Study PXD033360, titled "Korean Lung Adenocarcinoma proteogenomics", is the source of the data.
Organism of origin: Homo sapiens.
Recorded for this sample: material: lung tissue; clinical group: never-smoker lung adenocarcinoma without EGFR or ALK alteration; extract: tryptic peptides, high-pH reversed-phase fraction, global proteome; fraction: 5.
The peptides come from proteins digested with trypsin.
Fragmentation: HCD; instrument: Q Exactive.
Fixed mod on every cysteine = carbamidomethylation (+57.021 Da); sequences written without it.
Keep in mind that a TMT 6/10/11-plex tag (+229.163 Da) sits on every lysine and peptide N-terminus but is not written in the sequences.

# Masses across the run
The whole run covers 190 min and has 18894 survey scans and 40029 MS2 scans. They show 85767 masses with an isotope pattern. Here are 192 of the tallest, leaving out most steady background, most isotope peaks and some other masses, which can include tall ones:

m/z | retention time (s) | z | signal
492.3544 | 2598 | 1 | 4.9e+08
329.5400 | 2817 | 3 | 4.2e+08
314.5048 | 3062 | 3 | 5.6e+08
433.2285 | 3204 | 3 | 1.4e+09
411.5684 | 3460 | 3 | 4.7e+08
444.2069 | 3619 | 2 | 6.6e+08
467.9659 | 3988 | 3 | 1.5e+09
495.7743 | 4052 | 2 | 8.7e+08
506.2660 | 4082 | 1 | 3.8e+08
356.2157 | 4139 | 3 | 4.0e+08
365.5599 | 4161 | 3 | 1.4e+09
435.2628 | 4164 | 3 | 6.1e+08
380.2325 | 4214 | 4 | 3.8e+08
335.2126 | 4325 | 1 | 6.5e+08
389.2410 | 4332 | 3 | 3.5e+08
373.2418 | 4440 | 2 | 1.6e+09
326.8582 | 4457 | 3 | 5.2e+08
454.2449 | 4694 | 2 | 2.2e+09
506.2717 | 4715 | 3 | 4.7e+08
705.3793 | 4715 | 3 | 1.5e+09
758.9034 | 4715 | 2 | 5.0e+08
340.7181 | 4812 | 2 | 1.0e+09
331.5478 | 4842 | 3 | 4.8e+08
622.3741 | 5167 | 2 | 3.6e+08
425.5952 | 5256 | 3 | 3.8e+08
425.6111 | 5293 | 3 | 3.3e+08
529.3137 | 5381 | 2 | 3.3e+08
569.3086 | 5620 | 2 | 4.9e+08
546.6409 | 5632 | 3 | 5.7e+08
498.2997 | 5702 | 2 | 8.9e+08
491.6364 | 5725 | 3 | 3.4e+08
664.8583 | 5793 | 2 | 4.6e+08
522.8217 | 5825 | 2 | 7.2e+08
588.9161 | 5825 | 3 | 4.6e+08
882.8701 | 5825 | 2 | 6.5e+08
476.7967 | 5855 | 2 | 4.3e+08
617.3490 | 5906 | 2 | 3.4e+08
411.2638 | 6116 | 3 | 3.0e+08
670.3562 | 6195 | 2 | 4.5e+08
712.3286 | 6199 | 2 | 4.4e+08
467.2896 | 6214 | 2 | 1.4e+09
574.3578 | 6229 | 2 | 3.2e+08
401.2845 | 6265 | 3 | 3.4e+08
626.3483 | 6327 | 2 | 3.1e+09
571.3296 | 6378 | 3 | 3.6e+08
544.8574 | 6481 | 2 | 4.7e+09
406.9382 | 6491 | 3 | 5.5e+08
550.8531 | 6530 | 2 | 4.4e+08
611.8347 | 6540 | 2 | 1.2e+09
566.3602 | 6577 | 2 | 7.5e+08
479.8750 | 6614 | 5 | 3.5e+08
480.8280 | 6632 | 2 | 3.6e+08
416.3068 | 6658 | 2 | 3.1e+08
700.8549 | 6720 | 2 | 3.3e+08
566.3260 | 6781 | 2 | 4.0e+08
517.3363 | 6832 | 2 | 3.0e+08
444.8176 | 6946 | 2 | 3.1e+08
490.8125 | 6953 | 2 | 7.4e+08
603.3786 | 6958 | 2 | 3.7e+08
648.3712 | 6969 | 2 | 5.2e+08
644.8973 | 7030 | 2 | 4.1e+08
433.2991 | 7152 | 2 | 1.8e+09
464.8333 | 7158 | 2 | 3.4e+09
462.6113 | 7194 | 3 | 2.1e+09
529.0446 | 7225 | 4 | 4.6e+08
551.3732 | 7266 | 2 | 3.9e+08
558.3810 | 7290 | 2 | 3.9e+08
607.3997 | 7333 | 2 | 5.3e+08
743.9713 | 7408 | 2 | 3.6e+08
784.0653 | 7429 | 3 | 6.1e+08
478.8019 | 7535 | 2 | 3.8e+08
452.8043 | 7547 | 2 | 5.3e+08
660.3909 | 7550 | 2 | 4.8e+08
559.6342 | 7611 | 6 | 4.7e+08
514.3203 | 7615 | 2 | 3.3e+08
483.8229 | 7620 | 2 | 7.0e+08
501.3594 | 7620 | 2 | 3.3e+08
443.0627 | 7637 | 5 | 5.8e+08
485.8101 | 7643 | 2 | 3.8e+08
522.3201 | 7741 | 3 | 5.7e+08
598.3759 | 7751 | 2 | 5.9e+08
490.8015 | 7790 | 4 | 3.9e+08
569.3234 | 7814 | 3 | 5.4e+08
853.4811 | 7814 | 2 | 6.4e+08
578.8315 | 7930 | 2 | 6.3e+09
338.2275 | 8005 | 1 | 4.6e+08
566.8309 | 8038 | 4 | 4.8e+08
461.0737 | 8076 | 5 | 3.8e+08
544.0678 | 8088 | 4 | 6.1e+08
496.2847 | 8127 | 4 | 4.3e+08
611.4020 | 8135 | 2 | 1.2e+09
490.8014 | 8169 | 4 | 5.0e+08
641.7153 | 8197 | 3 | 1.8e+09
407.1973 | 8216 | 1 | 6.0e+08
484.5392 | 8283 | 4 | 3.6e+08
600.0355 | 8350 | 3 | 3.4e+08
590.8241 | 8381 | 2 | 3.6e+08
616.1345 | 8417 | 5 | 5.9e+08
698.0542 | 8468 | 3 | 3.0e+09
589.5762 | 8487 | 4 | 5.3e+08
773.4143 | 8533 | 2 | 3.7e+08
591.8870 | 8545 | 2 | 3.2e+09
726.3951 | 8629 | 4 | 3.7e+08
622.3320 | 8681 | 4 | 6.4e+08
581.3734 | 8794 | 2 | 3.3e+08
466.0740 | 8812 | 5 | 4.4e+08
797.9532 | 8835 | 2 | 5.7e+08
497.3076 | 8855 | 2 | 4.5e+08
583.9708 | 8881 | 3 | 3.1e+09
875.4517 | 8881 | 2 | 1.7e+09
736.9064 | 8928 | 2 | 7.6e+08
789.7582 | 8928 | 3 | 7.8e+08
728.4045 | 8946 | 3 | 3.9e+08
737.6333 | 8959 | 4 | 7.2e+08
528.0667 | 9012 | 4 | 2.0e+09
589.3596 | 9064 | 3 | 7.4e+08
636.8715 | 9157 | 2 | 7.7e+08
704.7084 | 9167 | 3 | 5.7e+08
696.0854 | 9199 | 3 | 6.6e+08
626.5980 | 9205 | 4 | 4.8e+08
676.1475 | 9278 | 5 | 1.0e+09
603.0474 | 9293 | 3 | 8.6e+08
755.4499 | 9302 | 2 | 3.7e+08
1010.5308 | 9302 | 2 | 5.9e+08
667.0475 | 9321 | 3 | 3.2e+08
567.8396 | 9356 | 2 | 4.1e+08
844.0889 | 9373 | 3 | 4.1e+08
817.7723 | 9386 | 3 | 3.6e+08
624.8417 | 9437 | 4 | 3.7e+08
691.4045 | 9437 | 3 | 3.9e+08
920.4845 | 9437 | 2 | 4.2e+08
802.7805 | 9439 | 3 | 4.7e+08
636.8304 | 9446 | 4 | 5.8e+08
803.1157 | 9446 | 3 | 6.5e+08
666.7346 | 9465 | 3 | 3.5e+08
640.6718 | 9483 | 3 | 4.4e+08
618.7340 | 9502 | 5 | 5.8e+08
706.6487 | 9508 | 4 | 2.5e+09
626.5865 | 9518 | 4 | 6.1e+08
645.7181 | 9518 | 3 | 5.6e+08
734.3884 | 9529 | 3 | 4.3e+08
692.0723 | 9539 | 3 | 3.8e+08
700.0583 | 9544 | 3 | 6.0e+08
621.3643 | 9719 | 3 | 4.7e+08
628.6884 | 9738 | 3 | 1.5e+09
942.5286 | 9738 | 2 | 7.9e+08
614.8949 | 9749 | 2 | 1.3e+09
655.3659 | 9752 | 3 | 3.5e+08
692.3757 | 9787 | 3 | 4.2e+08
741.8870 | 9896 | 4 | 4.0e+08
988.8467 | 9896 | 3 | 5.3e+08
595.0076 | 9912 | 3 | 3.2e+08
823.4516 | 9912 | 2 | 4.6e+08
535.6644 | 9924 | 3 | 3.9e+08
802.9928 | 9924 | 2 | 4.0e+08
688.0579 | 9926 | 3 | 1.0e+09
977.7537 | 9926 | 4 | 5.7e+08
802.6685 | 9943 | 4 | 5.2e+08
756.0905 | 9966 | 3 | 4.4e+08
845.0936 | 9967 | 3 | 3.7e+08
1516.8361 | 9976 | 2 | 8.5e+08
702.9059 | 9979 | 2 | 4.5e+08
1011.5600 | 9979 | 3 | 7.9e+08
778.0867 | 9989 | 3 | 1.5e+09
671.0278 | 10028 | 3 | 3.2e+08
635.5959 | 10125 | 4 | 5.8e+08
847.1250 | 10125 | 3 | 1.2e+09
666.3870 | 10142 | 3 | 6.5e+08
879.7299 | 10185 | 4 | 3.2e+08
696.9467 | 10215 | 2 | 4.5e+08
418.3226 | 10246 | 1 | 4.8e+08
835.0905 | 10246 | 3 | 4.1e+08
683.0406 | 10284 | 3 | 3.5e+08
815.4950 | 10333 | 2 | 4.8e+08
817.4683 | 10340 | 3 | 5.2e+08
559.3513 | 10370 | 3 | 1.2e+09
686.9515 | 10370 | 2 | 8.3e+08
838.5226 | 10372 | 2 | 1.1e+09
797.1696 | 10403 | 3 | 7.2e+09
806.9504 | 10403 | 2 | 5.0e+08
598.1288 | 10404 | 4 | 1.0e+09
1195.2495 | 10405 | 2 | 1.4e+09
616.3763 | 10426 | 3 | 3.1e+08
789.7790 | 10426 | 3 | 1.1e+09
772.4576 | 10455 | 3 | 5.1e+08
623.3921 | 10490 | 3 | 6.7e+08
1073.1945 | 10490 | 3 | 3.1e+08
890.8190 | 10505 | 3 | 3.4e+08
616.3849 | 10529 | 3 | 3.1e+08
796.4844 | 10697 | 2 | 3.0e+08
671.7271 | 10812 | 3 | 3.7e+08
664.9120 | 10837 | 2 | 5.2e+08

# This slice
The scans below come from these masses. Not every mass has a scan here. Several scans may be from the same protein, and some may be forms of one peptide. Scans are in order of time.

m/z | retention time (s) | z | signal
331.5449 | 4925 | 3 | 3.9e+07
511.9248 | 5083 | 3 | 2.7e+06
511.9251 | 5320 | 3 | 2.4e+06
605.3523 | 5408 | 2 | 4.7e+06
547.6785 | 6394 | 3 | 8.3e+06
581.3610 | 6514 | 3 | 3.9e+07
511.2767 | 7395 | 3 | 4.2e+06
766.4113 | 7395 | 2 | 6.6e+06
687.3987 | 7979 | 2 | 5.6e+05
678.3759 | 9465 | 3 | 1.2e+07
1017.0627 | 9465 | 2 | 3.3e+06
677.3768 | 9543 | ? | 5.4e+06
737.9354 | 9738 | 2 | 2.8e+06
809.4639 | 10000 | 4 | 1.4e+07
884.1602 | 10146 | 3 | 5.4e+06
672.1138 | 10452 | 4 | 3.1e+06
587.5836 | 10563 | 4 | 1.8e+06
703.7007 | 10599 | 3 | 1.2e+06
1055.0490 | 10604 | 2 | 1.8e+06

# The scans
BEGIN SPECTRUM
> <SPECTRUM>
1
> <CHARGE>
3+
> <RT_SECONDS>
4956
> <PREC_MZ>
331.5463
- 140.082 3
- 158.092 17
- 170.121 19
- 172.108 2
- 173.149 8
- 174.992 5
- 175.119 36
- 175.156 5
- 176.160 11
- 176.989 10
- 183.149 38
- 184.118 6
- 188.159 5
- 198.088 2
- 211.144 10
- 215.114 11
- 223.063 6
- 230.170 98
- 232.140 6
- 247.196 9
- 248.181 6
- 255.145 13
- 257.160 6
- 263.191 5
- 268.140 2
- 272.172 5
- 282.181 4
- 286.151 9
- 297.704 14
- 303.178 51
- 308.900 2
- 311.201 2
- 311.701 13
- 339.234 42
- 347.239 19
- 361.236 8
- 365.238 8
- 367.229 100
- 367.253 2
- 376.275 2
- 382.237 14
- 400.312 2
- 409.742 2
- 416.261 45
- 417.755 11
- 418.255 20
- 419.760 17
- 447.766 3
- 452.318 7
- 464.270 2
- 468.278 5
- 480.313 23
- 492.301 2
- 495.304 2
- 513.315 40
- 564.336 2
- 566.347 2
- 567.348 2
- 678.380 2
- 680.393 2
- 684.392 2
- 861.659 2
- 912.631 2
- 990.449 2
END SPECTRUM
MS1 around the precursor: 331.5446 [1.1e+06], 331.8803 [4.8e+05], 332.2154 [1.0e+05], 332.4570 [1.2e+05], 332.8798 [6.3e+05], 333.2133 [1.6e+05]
What each peak is:
175.12 → y1 +R
232.14 → y2 +G
303.18 → y3 +A
416.26 → y4 +I
513.32 → y5 +P
257.16 → y5²⁺
367.23 → b1 +H
184.12 → b1²⁺
480.31 → b2 +I
158.09 → y1-NH3
215.11 → y2-NH3
286.15 → y3-NH3
339.23 → a1
452.32 → a2
183.15 → internal IP-CO
211.14 → internal IP
282.18 → internal PIA
230.17 → intact tag
Possible sequences:
#1 HIPIAGR [fairly high, 90%]
#2 HLPLAGR [very low, 5%]
Leucine and isoleucine cannot be told apart here.
Source protein: Actin-related protein 3 (ACTR3, P61158) (or a close relative)

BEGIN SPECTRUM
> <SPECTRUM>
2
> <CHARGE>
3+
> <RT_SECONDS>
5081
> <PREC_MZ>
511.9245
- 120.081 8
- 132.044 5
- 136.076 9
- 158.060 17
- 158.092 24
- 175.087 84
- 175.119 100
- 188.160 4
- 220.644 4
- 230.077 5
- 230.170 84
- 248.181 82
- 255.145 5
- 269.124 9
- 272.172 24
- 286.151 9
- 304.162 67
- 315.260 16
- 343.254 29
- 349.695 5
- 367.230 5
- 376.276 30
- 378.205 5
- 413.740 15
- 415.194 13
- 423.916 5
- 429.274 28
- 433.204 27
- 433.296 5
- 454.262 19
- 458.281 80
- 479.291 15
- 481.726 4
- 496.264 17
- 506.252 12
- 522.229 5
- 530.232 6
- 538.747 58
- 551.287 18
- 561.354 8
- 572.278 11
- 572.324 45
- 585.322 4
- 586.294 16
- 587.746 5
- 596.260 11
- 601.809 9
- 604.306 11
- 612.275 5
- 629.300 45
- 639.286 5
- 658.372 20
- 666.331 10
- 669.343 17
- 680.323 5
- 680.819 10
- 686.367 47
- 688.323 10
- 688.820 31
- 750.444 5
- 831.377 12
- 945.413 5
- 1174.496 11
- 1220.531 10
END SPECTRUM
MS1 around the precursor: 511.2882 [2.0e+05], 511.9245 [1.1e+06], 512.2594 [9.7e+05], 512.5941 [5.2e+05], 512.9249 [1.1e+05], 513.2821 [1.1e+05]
What each peak is:
175.12 → y1 +R
304.16 → y2 +E
433.20 → y3 +E
481.73 → y7²⁺
538.75 → y8²⁺ +N
596.26 → y9²⁺ +D
343.25 → b1 +L
458.28 → b2 +D
572.32 → b3 +N
686.37 → b4 +N
551.29 → b7²⁺ +W(+15.99)GR
680.32 → b9²⁺ +EE
158.09 → y1-NH3
286.15 → y2-H2O
415.19 → y3-H2O
572.28 → y4-NH3
629.30 → y5-NH3
831.38 → y6-NH3
945.41 → y7-NH3
530.23 → y8-NH3²⁺
1174.50 → y9-NH3
587.75 → y9-NH3²⁺
669.34 → b4-NH3
315.26 → a1
658.37 → a4
506.25 → p-NH3³⁺
230.08 → internal DN
230.17 → intact tag
Possible sequences:
#1 LDNNW(+15.99)GREER [medium, 75%]
Source protein: Galectin-3 (LGALS3, P17931), if the peptide is right

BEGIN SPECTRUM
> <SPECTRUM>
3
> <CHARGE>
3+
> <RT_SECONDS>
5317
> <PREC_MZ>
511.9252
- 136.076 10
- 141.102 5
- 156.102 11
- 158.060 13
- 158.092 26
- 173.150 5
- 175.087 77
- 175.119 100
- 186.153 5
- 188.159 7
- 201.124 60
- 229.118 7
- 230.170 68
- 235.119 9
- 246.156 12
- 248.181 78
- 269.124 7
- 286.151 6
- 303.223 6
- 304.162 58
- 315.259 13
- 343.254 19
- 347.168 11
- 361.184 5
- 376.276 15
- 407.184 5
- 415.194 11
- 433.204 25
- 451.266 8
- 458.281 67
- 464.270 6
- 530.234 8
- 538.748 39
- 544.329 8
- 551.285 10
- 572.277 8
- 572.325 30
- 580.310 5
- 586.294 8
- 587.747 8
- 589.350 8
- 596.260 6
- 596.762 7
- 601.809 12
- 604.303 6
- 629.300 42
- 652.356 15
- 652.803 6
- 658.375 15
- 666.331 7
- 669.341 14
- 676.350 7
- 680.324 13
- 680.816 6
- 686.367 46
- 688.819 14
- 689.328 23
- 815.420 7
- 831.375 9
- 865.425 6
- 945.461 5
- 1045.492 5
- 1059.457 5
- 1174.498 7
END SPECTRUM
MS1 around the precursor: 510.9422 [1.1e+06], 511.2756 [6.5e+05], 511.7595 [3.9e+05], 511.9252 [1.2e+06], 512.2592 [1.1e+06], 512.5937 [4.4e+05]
What each peak is:
175.12 → y1 +R
304.16 → y2 +E
433.20 → y3 +E
538.75 → y8²⁺
596.26 → y9²⁺ +D
343.25 → b1 +L
458.28 → b2 +D
572.33 → b3 +N
686.37 → b4 +N
945.46 → b6 +W(+15.99)G
551.29 → b7²⁺ +R
680.32 → b9²⁺ +EE
158.09 → y1-NH3
286.15 → y2-H2O
415.19 → y3-H2O
572.28 → y4-NH3
629.30 → y5-NH3
831.38 → y6-NH3
1059.46 → y8-NH3
530.23 → y8-NH3²⁺
1174.50 → y9-NH3
587.75 → y9-NH3²⁺
669.34 → b4-NH3
315.26 → a1
544.33 → a3
658.38 → a4
230.17 → intact tag
596.76 → y9²⁺ M+1
Possible sequences:
#1 LDNNW(+15.99)GREER [medium, 75%]
Source protein: Galectin-3 (LGALS3, P17931), if the peptide is right

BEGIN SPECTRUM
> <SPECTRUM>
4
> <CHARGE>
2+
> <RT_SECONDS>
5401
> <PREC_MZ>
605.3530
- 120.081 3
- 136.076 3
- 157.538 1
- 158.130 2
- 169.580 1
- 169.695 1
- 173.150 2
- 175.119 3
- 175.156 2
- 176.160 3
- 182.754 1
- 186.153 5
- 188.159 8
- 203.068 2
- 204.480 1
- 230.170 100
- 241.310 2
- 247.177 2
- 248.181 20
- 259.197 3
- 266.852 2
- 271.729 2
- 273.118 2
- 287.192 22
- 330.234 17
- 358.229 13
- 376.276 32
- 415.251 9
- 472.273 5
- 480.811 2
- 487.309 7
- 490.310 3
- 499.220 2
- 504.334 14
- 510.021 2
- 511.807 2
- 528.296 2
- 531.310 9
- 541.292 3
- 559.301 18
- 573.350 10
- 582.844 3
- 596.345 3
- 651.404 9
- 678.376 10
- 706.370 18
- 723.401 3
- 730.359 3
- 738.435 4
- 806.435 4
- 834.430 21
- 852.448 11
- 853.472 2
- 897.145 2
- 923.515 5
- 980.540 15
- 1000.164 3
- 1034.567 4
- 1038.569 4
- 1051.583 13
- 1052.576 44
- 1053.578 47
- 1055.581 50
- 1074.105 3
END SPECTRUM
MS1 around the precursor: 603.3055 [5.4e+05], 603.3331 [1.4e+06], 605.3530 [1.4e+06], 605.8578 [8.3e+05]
What each peak is:
376.28 → y1 +K
504.33 → y2 +Q
651.40 → y3 +F
738.44 → y4 +S
923.52 → y7 +AGG
287.19 → b1 +G
358.23 → b2 +A
415.25 → b3 +G
472.27 → b4 +G
559.30 → b5 +S
706.37 → b6 +F
834.43 → b7 +Q
487.31 → y2-NH3
541.29 → b5-H2O
259.20 → a1
330.23 → a2
531.31 → a5
678.38 → a6
806.44 → a7
596.35 → p-H2O²⁺
273.12 → internal AGGS
120.08 → immonium F
230.17 → intact tag
Possible sequences:
#1 GAGGSFQK [high, 99%]
Source protein: Secretory carrier-associated membrane protein 4 (SCAMP4, Q969E2)

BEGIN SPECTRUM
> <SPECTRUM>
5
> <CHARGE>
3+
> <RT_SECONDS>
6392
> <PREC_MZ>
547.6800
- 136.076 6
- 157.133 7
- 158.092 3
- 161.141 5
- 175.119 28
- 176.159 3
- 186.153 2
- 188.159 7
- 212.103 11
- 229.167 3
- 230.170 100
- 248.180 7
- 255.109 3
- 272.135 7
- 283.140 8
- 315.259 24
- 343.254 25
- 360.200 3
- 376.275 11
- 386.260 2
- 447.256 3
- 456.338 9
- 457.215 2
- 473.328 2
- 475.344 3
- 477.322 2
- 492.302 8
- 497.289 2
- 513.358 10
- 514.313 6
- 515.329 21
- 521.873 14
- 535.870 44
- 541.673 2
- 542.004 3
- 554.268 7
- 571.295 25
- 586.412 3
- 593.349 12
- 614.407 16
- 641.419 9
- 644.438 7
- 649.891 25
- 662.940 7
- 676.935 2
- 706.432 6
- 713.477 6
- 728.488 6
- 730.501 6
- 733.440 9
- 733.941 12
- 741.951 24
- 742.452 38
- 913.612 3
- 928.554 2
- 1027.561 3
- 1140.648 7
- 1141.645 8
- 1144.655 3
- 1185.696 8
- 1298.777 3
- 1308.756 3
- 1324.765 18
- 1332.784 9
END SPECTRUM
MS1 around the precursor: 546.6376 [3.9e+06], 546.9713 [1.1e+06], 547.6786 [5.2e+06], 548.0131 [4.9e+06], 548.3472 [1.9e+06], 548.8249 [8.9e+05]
What each peak is:
175.12 → y1 +R
360.20 → y3 +AN
571.30 → y5 +PN
928.55 → y6 +K
514.31 → y7²⁺ +V
1185.70 → y9 +GT
593.35 → y9²⁺
1298.78 → y10 +L
649.89 → y10²⁺
343.25 → b1 +I
456.34 → b2 +L
513.36 → b3 +G
614.41 → b4 +T
713.48 → b5 +V
535.87 → b6²⁺ +K
641.42 → b8²⁺ +PN
676.94 → b9²⁺ +A
158.09 → y1-NH3
272.14 → y2-NH3
457.22 → y4-NH3
554.27 → y5-NH3
315.26 → a1
586.41 → a4
541.67 → p-H2O³⁺
542.00 → p-NH3³⁺
212.10 → internal PN
283.14 → internal PNA
230.17 → intact tag
Possible sequences:
#1 ILGTVKPNANR [high, 99%]
Source protein: Galectin-3 (LGALS3, P17931)

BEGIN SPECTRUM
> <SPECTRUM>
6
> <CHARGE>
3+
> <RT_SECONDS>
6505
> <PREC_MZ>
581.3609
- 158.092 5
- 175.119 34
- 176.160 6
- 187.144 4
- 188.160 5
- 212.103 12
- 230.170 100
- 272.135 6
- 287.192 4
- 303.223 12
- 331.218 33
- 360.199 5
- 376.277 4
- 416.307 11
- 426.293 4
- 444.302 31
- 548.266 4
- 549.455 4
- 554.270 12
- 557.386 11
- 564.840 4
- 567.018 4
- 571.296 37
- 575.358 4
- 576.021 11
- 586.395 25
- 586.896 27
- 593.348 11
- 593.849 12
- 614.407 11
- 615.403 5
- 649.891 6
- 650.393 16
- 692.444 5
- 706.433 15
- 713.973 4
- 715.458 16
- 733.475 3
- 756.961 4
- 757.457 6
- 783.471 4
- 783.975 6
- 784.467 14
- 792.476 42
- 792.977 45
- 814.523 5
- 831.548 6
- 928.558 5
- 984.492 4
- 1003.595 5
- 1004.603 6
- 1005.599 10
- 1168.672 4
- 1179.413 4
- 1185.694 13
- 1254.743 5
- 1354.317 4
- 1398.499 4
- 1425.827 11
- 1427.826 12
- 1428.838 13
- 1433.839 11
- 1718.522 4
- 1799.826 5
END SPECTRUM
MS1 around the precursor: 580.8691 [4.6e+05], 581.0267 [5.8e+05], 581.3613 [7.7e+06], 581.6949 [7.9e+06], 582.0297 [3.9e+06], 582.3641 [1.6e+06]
Relative to scan 5, this peptide measures about 101.04 Da heavier. Recurring here: scan 5's y1, y3, y5, y6, y9, y9²⁺ and y10²⁺. Shifted by that mass: that scan's b1 to 444.30 (b2 here), b2 to 557.39 (b3 here), b3 to 614.41 (b4 here), b4 to 715.46 (b5 here), b5 to 814.52 (b6 here).
What each peak is:
175.12 → y1 +R
360.20 → y3 +AN
571.30 → y5 +PN
928.56 → y6 +K
564.84 → y8²⁺ +TV
1185.69 → y9 +G
593.35 → y9²⁺
649.89 → y10²⁺ +L
706.43 → y11²⁺ +I
331.22 → b1 +T
444.30 → b2 +I
557.39 → b3 +L
614.41 → b4 +G
715.46 → b5 +T
814.52 → b6 +V
586.40 → b7²⁺ +K
158.09 → y1-NH3
272.14 → y2-NH3
554.27 → y5-NH3
1168.67 → y9-NH3
426.29 → b2-H2O
303.22 → a1
416.31 → a2
575.36 → p-H2O³⁺
212.10 → internal PN
615.40 → internal GTVK
230.17 → intact tag
586.90 → b7²⁺ M+1
593.85 → y9²⁺ M+1
Possible sequences:
#1 TILGTVKPNANR [high, 99%]
Source protein: Galectin-3 (LGALS3, P17931)

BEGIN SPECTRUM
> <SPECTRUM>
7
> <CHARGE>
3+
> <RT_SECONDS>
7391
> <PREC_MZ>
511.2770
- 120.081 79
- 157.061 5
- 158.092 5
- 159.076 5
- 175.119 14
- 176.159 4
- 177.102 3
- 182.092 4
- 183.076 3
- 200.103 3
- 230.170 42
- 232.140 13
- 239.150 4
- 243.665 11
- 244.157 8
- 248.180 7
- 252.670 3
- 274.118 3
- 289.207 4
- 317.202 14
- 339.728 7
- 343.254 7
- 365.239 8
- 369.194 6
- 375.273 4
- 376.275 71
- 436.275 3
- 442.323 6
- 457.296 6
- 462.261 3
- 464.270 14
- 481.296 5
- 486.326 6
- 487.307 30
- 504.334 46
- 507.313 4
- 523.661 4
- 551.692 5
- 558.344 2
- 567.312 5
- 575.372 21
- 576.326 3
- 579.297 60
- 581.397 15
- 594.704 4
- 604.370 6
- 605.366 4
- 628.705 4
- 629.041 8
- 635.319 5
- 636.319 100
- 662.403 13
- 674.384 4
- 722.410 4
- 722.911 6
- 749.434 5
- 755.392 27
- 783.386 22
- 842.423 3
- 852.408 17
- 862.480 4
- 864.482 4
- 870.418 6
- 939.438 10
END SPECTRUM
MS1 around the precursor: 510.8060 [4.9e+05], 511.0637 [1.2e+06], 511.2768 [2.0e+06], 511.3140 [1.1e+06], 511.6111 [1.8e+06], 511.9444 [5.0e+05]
What each peak is:
376.28 → y1 +K
504.33 → y2 +Q
252.67 → y2²⁺
575.37 → y3 +A
662.40 → y4 +S
749.43 → y5 +S
317.20 → b1 +S
464.27 → b2 +F
579.30 → b3 +D
636.32 → b4 +G
783.39 → b5 +F
870.42 → b6 +S
486.33 → y2-H2O
487.31 → y2-NH3
244.16 → y2-NH3²⁺
558.34 → y3-NH3
852.41 → b6-H2O
939.44 → b7-H2O
289.21 → a1
436.28 → a2
755.39 → a5
842.42 → a6
159.08 → internal SA
200.10 → internal AQ
120.08 → immonium F
230.17 → intact tag
Possible sequences:
#1 SFDGFSSAQK [high, 99%]
Source protein: Heme-binding protein 2 (HEBP2, Q9Y5Z4)

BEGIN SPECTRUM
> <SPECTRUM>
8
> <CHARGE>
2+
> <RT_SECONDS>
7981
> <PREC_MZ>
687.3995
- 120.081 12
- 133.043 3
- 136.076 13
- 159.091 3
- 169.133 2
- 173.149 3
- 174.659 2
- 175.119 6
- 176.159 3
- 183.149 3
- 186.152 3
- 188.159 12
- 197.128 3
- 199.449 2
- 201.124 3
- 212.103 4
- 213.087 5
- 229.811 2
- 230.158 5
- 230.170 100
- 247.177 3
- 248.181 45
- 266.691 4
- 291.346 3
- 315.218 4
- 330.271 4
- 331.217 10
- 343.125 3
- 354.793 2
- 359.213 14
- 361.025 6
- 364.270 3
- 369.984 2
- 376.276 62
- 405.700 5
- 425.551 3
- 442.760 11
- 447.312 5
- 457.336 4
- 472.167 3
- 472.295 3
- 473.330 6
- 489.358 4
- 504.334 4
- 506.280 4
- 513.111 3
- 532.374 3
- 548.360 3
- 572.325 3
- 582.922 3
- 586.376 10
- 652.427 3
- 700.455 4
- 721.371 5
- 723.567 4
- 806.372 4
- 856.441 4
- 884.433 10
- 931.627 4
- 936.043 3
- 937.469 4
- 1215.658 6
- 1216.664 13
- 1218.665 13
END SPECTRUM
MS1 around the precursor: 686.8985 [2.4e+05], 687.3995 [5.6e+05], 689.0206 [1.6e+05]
What each peak is: none made
Possible sequences: no reliable match

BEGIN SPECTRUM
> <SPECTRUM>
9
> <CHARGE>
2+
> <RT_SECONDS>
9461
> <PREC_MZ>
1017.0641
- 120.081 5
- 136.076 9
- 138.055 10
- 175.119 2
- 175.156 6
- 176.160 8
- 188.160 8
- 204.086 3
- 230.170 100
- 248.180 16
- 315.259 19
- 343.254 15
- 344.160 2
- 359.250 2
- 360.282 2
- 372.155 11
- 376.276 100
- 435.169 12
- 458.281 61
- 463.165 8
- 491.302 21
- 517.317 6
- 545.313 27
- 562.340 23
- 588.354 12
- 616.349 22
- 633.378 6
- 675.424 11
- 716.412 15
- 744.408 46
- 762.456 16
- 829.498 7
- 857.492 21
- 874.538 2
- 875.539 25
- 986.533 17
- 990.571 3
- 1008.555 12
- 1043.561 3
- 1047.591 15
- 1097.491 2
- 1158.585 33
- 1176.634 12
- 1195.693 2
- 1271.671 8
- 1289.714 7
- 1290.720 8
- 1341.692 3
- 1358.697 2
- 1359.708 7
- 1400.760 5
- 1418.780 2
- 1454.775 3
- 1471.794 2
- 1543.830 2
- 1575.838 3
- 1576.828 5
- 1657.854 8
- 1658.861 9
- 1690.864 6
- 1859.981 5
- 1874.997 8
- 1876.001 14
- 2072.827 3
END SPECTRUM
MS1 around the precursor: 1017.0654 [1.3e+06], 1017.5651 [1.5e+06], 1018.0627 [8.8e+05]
What each peak is:
376.28 → y1 +K
491.30 → y2 +D
562.34 → y3 +A
675.42 → y4 +L
762.46 → y5 +S
875.54 → y6 +L
990.57 → y7 +D
1047.59 → y8 +G
1176.63 → y9 +E
1289.71 → y10 +L
1575.84 → y13 +SAQ
1690.86 → y14 +D
343.25 → b1 +L
458.28 → b2 +D
545.31 → b3 +S
616.35 → b4 +A
744.41 → b5 +Q
857.49 → b6 +L
986.53 → b7 +E
1043.56 → b8 +G
1158.59 → b9 +D
1271.67 → b10 +L
1358.70 → b11 +S
1471.79 → b12 +L
1657.85 → b14 +AD
359.25 → y1-NH3
315.26 → a1
517.32 → a3
588.35 → a4
716.41 → a5
829.50 → a6
1008.56 → p-NH3²⁺
230.17 → intact tag
1290.72 → y10 M+1
1576.83 → y13 M+1
1658.86 → b14 M+1
Possible sequences:
#1 LDSAQLEGDLSLADK [high, 99%]
Source protein: Protein AHNAK2 (AHNAK2, Q8IVF2)

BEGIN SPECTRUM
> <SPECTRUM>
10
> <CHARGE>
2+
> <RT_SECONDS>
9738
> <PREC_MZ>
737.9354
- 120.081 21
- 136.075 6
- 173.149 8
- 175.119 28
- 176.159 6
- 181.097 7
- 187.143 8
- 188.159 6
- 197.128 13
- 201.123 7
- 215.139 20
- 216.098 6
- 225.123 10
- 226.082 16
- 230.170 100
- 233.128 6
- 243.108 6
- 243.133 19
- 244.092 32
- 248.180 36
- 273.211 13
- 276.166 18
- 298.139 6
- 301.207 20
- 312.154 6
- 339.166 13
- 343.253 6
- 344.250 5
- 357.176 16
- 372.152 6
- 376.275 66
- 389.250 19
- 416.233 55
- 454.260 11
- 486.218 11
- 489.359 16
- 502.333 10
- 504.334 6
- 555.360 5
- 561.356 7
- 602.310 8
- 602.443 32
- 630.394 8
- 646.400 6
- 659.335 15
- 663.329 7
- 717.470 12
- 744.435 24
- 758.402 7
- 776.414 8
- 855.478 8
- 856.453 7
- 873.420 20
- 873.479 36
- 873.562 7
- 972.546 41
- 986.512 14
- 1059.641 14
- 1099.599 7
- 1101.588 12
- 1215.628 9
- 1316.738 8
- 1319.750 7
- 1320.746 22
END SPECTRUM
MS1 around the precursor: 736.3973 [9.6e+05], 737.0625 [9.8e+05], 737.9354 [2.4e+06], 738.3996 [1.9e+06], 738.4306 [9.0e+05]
What each peak is:
376.28 → y1 +K
489.36 → y2 +L
602.44 → y3 +L
717.47 → y4 +D
873.56 → y6 +GV
1059.64 → y7 +W
301.21 → b1 +A
416.23 → b2 +D
602.31 → b3 +W
659.34 → b4 +G
758.40 → b5 +V
986.51 → b7 +DL
1099.60 → b8 +L
273.21 → a1
230.17 → intact tag
Possible sequences:
#1 ADWGVDLLK [high, 99%]
Source protein: Alpha-galactosidase A (GLA, P06280)

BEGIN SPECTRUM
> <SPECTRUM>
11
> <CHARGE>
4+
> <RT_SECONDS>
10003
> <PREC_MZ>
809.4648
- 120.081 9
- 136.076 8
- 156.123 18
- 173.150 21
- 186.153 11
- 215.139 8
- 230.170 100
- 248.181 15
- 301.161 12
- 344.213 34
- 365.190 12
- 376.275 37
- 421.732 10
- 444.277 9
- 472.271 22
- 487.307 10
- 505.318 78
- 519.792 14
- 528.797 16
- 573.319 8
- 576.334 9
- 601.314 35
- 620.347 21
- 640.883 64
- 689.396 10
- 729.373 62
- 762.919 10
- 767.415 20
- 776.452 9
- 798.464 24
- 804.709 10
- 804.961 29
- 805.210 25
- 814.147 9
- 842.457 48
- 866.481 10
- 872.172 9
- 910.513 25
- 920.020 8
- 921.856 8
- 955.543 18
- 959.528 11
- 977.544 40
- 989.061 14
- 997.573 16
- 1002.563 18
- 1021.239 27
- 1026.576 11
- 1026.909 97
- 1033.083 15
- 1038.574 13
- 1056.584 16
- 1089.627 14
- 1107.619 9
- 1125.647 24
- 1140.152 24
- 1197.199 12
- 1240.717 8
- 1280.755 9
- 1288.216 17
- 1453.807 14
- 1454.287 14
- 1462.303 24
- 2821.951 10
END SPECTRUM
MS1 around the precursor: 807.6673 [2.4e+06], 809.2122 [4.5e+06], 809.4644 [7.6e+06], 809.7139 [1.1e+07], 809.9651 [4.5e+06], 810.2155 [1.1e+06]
What each peak is:
376.28 → y1 +K
505.32 → y2 +E
620.35 → y3 +D
767.42 → y4 +F
866.48 → y5 +V
1280.76 → y7 +GK
640.88 → y7²⁺
762.92 → y9²⁺ +ED
997.57 → y13²⁺
1033.08 → y14²⁺ +A
1089.63 → y15²⁺ +L
1140.15 → y16²⁺ +T
344.21 → b1 +N
472.27 → b2 +Q
601.31 → b3 +E
729.37 → b4 +Q
842.46 → b5 +L
955.54 → b6 +L
1056.58 → b7 +T
1240.72 → b9 +LA
977.54 → b15²⁺
872.17 → b19³⁺
910.51 → b20³⁺ +D
487.31 → y2-H2O
689.40 → y8-H2O²⁺
989.06 → y13-NH3²⁺
1038.57 → b7-H2O
444.28 → a2
573.32 → a3
804.71 → p-H2O⁴⁺
804.96 → p-NH3⁴⁺
215.14 → internal LT
120.08 → immonium F
230.17 → intact tag
805.21 → p-NH3⁴⁺ M+1
Possible sequences:
#1 NQEQLLTLASILREDGKVFDEK picked at isotope +1 [high, 99%]
Source protein: Heme-binding protein 2 (HEBP2, Q9Y5Z4)

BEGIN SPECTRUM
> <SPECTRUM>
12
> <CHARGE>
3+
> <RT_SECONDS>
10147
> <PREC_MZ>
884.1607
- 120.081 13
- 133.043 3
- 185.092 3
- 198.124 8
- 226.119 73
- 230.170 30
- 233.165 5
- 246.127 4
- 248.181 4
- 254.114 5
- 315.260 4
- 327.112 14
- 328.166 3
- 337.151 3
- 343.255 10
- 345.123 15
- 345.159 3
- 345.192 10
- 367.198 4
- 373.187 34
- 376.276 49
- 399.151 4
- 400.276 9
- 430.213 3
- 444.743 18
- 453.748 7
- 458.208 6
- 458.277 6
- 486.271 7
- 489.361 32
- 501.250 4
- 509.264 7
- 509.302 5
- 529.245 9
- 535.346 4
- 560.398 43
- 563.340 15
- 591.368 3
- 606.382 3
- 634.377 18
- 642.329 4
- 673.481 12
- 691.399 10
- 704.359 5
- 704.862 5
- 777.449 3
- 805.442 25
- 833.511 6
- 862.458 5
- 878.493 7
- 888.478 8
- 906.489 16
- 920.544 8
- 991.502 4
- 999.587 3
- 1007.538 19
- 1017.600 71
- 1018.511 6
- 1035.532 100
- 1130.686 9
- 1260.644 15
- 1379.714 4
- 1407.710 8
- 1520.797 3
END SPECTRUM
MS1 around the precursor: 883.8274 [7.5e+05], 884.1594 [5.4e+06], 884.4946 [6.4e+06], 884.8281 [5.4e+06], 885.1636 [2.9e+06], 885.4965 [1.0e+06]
What each peak is:
376.28 → y1 +K
489.36 → y2 +I
560.40 → y3 +A
673.48 → y4 +I
833.51 → y5 +C
920.54 → y6 +S
1017.60 → y7 +P
509.30 → y7²⁺
1130.69 → y8 +I
343.26 → b1 +L
400.28 → b2 +G
563.34 → b3 +Y
634.38 → b4 +A
691.40 → b5 +G
805.44 → b6 +N
906.49 → b7 +T
1035.53 → b8 +E
1260.64 → b10 +PQ
1407.71 → b11 +F
1520.80 → b12 +I
999.59 → y7-H2O
888.48 → b7-H2O
1018.51 → b8-NH3
315.26 → a1
535.35 → a3
606.38 → a4
777.45 → a6
1007.54 → a8
1379.71 → a11
878.49 → p-NH3³⁺
185.09 → internal PS
198.12 → internal PQ-CO
226.12 → internal PQ
327.11 → internal PSC-H2O
345.12 → internal PSC
345.16 → internal CIA
373.19 → internal PQF
458.21 → internal IPSC
486.27 → internal PQFI
529.25 → internal PSCIA
642.33 → internal PSCIAI
120.08 → immonium F
133.04 → immonium C(cam)
230.17 → intact tag
Possible sequences:
#1 LGYAGNTEPQFIIPSCIAIK [high, 99%]
Source protein: Actin-related protein 3 (ACTR3, P61158)

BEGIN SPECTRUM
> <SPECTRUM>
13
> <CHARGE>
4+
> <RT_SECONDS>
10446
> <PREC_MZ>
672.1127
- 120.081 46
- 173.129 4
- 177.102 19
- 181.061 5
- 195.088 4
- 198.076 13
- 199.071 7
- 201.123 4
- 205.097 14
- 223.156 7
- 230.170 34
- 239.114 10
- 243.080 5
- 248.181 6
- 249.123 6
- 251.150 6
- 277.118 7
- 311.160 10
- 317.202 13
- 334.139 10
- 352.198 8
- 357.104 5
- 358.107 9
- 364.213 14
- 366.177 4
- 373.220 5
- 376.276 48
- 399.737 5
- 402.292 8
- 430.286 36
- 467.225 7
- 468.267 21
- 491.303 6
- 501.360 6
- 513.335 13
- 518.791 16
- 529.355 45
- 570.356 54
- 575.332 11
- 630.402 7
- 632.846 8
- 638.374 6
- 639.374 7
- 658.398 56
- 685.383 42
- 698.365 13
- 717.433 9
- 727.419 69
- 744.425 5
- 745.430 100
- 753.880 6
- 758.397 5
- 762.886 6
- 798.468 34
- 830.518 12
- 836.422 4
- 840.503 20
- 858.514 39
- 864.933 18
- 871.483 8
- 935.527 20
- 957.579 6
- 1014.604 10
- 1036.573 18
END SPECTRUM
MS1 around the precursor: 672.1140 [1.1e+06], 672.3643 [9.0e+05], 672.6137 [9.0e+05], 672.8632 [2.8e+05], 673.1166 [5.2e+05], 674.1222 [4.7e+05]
What each peak is:
376.28 → y1 +K
513.34 → y2 +H
570.36 → y3 +G
685.38 → y4 +D
798.47 → y5 +L
399.74 → y5²⁺
935.53 → y6 +H
468.27 → y6²⁺
1036.57 → y7 +T
518.79 → y7²⁺
575.33 → y8²⁺ +I
632.85 → y9²⁺ +D
698.37 → y10²⁺ +M
762.89 → y11²⁺ +E
836.42 → y12²⁺ +F
864.93 → y13²⁺ +G
317.20 → b1 +S
430.29 → b2 +L
529.36 → b3 +V
658.40 → b4 +E
745.43 → b5 +S
858.51 → b6 +L
957.58 → b7 +V
1014.60 → b8 +G
753.88 → y11-H2O²⁺
727.42 → b5-H2O
840.50 → b6-H2O
402.29 → a2
501.36 → a3
630.40 → a4
717.43 → a5
830.52 → a6
173.13 → internal SL-CO
177.10 → internal GF-CO
195.09 → internal GH
201.12 → internal SL
205.10 → internal GF
223.16 → internal HL-CO
239.11 → internal TH
249.12 → internal FE-CO
251.15 → internal HL
277.12 → internal FE
334.14 → internal GFE
352.20 → internal ITH
366.18 → internal HLD
467.23 → internal DITH
120.08 → immonium F
230.17 → intact tag
Possible sequences:
#1 SLVESLVGFEMDITHLDGHK [high, 99%]
Source protein: DnaJ homolog subfamily B member 11 (DNAJB11, Q9UBS4)

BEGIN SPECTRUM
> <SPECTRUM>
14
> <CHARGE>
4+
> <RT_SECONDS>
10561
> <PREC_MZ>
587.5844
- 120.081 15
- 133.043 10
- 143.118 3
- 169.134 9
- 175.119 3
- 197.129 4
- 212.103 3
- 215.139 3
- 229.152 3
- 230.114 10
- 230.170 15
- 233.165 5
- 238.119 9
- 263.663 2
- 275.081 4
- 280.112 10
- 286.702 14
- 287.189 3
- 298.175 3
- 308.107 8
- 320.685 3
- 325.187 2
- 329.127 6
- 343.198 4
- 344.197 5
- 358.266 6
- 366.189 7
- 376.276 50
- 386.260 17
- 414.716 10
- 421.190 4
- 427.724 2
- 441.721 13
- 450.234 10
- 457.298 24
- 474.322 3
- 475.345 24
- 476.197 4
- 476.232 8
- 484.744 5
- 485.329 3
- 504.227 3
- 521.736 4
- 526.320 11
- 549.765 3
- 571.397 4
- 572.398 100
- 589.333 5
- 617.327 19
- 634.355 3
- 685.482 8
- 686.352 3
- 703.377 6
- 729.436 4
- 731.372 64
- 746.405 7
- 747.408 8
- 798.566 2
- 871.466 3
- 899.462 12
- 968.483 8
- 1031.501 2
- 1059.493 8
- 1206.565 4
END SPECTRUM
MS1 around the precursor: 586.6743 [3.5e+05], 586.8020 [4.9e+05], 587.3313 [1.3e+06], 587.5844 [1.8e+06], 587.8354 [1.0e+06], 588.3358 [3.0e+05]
What each peak is:
376.28 → y1 +K
475.35 → y2 +V
572.40 → y3 +P
286.70 → y3²⁺
685.48 → y4 +L
798.57 → y5 +L
287.19 → b1 +G
386.26 → b2 +V
457.30 → b3 +A
617.33 → b4 +C
731.37 → b5 +N
899.46 → b7 +PA
1059.49 → b8 +C
1206.57 → b9 +F
358.27 → a2
589.33 → a4
703.38 → a5
871.47 → a7
1031.50 → a8
169.13 → internal PV-CO
197.13 → internal PV
212.10 → internal NP
215.14 → internal IT
230.11 → internal TQ
275.08 → internal CN
280.11 → internal CF-CO
308.11 → internal CF
325.19 → internal ITQ-H2O
329.13 → internal PAC
343.20 → internal ITQ
421.19 → internal CFI
476.20 → internal PACF
120.08 → immonium F
133.04 → immonium C(cam)
230.17 → intact tag
Possible sequences:
#1 GVACNPACFITQLLPVK picked at isotope +1 [high, 99%]
Source protein: Alpha-galactosidase A (GLA, P06280)

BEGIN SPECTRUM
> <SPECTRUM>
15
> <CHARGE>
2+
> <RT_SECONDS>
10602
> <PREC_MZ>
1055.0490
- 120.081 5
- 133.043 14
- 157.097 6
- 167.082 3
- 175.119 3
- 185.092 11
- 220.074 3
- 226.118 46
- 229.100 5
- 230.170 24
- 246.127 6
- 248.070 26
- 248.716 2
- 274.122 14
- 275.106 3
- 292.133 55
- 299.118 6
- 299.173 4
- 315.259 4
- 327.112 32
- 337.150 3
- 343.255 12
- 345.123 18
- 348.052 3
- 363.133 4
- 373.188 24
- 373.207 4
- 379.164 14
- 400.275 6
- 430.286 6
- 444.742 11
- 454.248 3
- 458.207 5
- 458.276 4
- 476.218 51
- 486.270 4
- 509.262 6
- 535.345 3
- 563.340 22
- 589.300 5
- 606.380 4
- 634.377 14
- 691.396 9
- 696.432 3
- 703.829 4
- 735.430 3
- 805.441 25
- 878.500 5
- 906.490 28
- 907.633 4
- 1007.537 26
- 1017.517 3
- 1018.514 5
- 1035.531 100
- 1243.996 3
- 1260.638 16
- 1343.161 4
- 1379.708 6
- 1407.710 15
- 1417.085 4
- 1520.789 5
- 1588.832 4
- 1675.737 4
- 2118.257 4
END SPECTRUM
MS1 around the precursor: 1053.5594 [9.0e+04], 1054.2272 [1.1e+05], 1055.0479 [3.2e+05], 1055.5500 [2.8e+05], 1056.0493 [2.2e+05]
Relative to scan 12, the neutral mass is about 541.38 Da lighter. Recurring here: scan 12's b4, b5, b6, b7, b8, b10, b11 and b12. Shifted by that mass: that scan's y5 to 292.13 (y2 here), y6 to 379.16 (y3 here), y7 to 476.22 (y4 here), y8 to 589.30 (y5 here).
What each peak is:
292.13 → y2 +CI
379.16 → y3 +S
476.22 → y4 +P
589.30 → y5 +I
343.26 → b1 +L
400.28 → b2 +G
563.34 → b3 +Y
634.38 → b4 +A
691.40 → b5 +G
805.44 → b6 +N
906.49 → b7 +T
1035.53 → b8 +E
1260.64 → b10 +PQ
1407.71 → b11 +F
1520.79 → b12 +I
274.12 → y2-H2O
458.21 → y4-H2O
1017.52 → b8-H2O
1018.51 → b8-NH3
315.26 → a1
535.35 → a3
606.38 → a4
1007.54 → a8
1379.71 → a11
157.10 → internal PS-CO
167.08 → internal PS-H2O
185.09 → internal PS
220.07 → internal SC-CO
226.12 → internal PQ
248.07 → internal SC
327.11 → internal PSC-H2O
345.12 → internal PSC
373.19 → internal PQF
486.27 → internal PQFI
120.08 → immonium F
133.04 → immonium C(cam)
230.17 → intact tag
Possible sequences:
#1 LGYAGNTEPQFIIPSCI [high, 99%]
Source protein: Actin-related protein 3 (ACTR3, P61158) (or a close relative)

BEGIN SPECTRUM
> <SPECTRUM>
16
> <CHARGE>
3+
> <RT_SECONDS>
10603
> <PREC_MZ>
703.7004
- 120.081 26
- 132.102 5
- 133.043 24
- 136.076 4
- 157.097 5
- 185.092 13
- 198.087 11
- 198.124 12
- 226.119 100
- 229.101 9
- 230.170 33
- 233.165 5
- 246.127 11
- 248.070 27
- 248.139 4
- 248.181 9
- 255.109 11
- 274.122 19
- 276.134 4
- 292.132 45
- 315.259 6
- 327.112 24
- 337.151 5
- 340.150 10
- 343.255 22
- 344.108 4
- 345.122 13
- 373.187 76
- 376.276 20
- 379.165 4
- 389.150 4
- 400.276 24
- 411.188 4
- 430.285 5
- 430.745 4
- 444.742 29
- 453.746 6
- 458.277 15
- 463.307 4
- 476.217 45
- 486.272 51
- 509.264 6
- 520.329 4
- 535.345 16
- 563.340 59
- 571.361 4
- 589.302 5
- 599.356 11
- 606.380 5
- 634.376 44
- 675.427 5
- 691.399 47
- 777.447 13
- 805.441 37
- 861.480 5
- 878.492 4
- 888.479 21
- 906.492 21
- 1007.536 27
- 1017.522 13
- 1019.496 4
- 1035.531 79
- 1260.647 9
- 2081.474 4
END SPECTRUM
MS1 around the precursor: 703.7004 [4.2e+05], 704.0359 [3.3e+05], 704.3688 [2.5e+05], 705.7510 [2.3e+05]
Same neutral mass as scan 15, in a different charge state and at about the same time. The peaks in common include scan 15's b6, b7, b8, b10, y2, y3, y4 and y5.
What each peak is:
132.10 → y1 +I
292.13 → y2 +C
379.17 → y3 +S
476.22 → y4 +P
589.30 → y5 +I
343.26 → b1 +L
400.28 → b2 +G
563.34 → b3 +Y
634.38 → b4 +A
691.40 → b5 +G
805.44 → b6 +N
906.49 → b7 +T
1035.53 → b8 +E
1260.65 → b10 +PQ
274.12 → y2-H2O
888.48 → b7-H2O
1017.52 → b8-H2O
315.26 → a1
535.35 → a3
606.38 → a4
777.45 → a6
878.49 → a7
1007.54 → a8
157.10 → internal PS-CO
185.09 → internal PS
198.12 → internal PQ-CO
226.12 → internal PQ
248.07 → internal SC
248.14 → internal QF-CO
276.13 → internal QF
327.11 → internal PSC-H2O
345.12 → internal PSC
373.19 → internal PQF
486.27 → internal PQFI
599.36 → internal PQFII
120.08 → immonium F
133.04 → immonium C(cam)
136.08 → immonium Y
230.17 → intact tag
Possible sequences:
#1 LGYAGNTEPQFIIPSCI [high, 99%]
Source protein: Actin-related protein 3 (ACTR3, P61158) (or a close relative)

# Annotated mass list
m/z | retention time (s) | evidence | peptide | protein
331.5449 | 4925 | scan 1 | HIPIAGR | ACTR3 (or a close relative)
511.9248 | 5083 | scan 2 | LDNNW(+15.99)GREER (uncertain) | LGALS3, if the peptide is right
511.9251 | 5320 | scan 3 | LDNNW(+15.99)GREER (uncertain) | LGALS3, if the peptide is right
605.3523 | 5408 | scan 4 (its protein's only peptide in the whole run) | GAGGSFQK | SCAMP4 (rests on one peptide)
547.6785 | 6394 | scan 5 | ILGTVKPNANR | LGALS3
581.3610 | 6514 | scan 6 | TILGTVKPNANR | LGALS3
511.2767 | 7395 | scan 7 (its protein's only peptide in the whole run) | SFDGFSSAQK | HEBP2 (rests on one peptide)
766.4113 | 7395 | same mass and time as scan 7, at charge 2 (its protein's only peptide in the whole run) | SFDGFSSAQK | HEBP2 (rests on one peptide)
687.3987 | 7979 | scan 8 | unlabelled | -
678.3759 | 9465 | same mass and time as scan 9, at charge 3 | LDSAQLEGDLSLADK | AHNAK2
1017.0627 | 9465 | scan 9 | LDSAQLEGDLSLADK | AHNAK2
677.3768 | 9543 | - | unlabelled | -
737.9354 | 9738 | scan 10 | ADWGVDLLK | GLA
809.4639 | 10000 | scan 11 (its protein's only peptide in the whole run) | NQEQLLTLASILREDGKVFDEK picked at isotope +1 | HEBP2 (rests on one peptide)
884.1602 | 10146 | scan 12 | LGYAGNTEPQFIIPSCIAIK | ACTR3
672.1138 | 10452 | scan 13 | SLVESLVGFEMDITHLDGHK | DNAJB11
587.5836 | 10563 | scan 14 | GVACNPACFITQLLPVK picked at isotope +1 | GLA
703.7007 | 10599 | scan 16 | LGYAGNTEPQFIIPSCI | ACTR3 (or a close relative)
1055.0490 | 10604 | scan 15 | LGYAGNTEPQFIIPSCI | ACTR3 (or a close relative)

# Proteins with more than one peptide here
- Scans 1, 12, 15 and 16: 3 peptides of Actin-related protein 3 (ACTR3, P61158). These scans cover residues 19-38 and 192-198 of its 418 residues. 2 of the peptides could also come from a close relative.
- Scans 5 and 6: 2 peptides of Galectin-3 (LGALS3, P17931). These scans cover residues 133-144 of its 250 residues. Scans 2 and 3 may belong here too.
- Scans 7 and 11: 2 peptides of Heme-binding protein 2 (HEBP2, Q9Y5Z4). These scans cover residues 141-172 of its 205 residues.
- Scans 10 and 14: 2 peptides of Alpha-galactosidase A (GLA, P06280). These scans cover residues 160-168 and 375-391 of its 429 residues.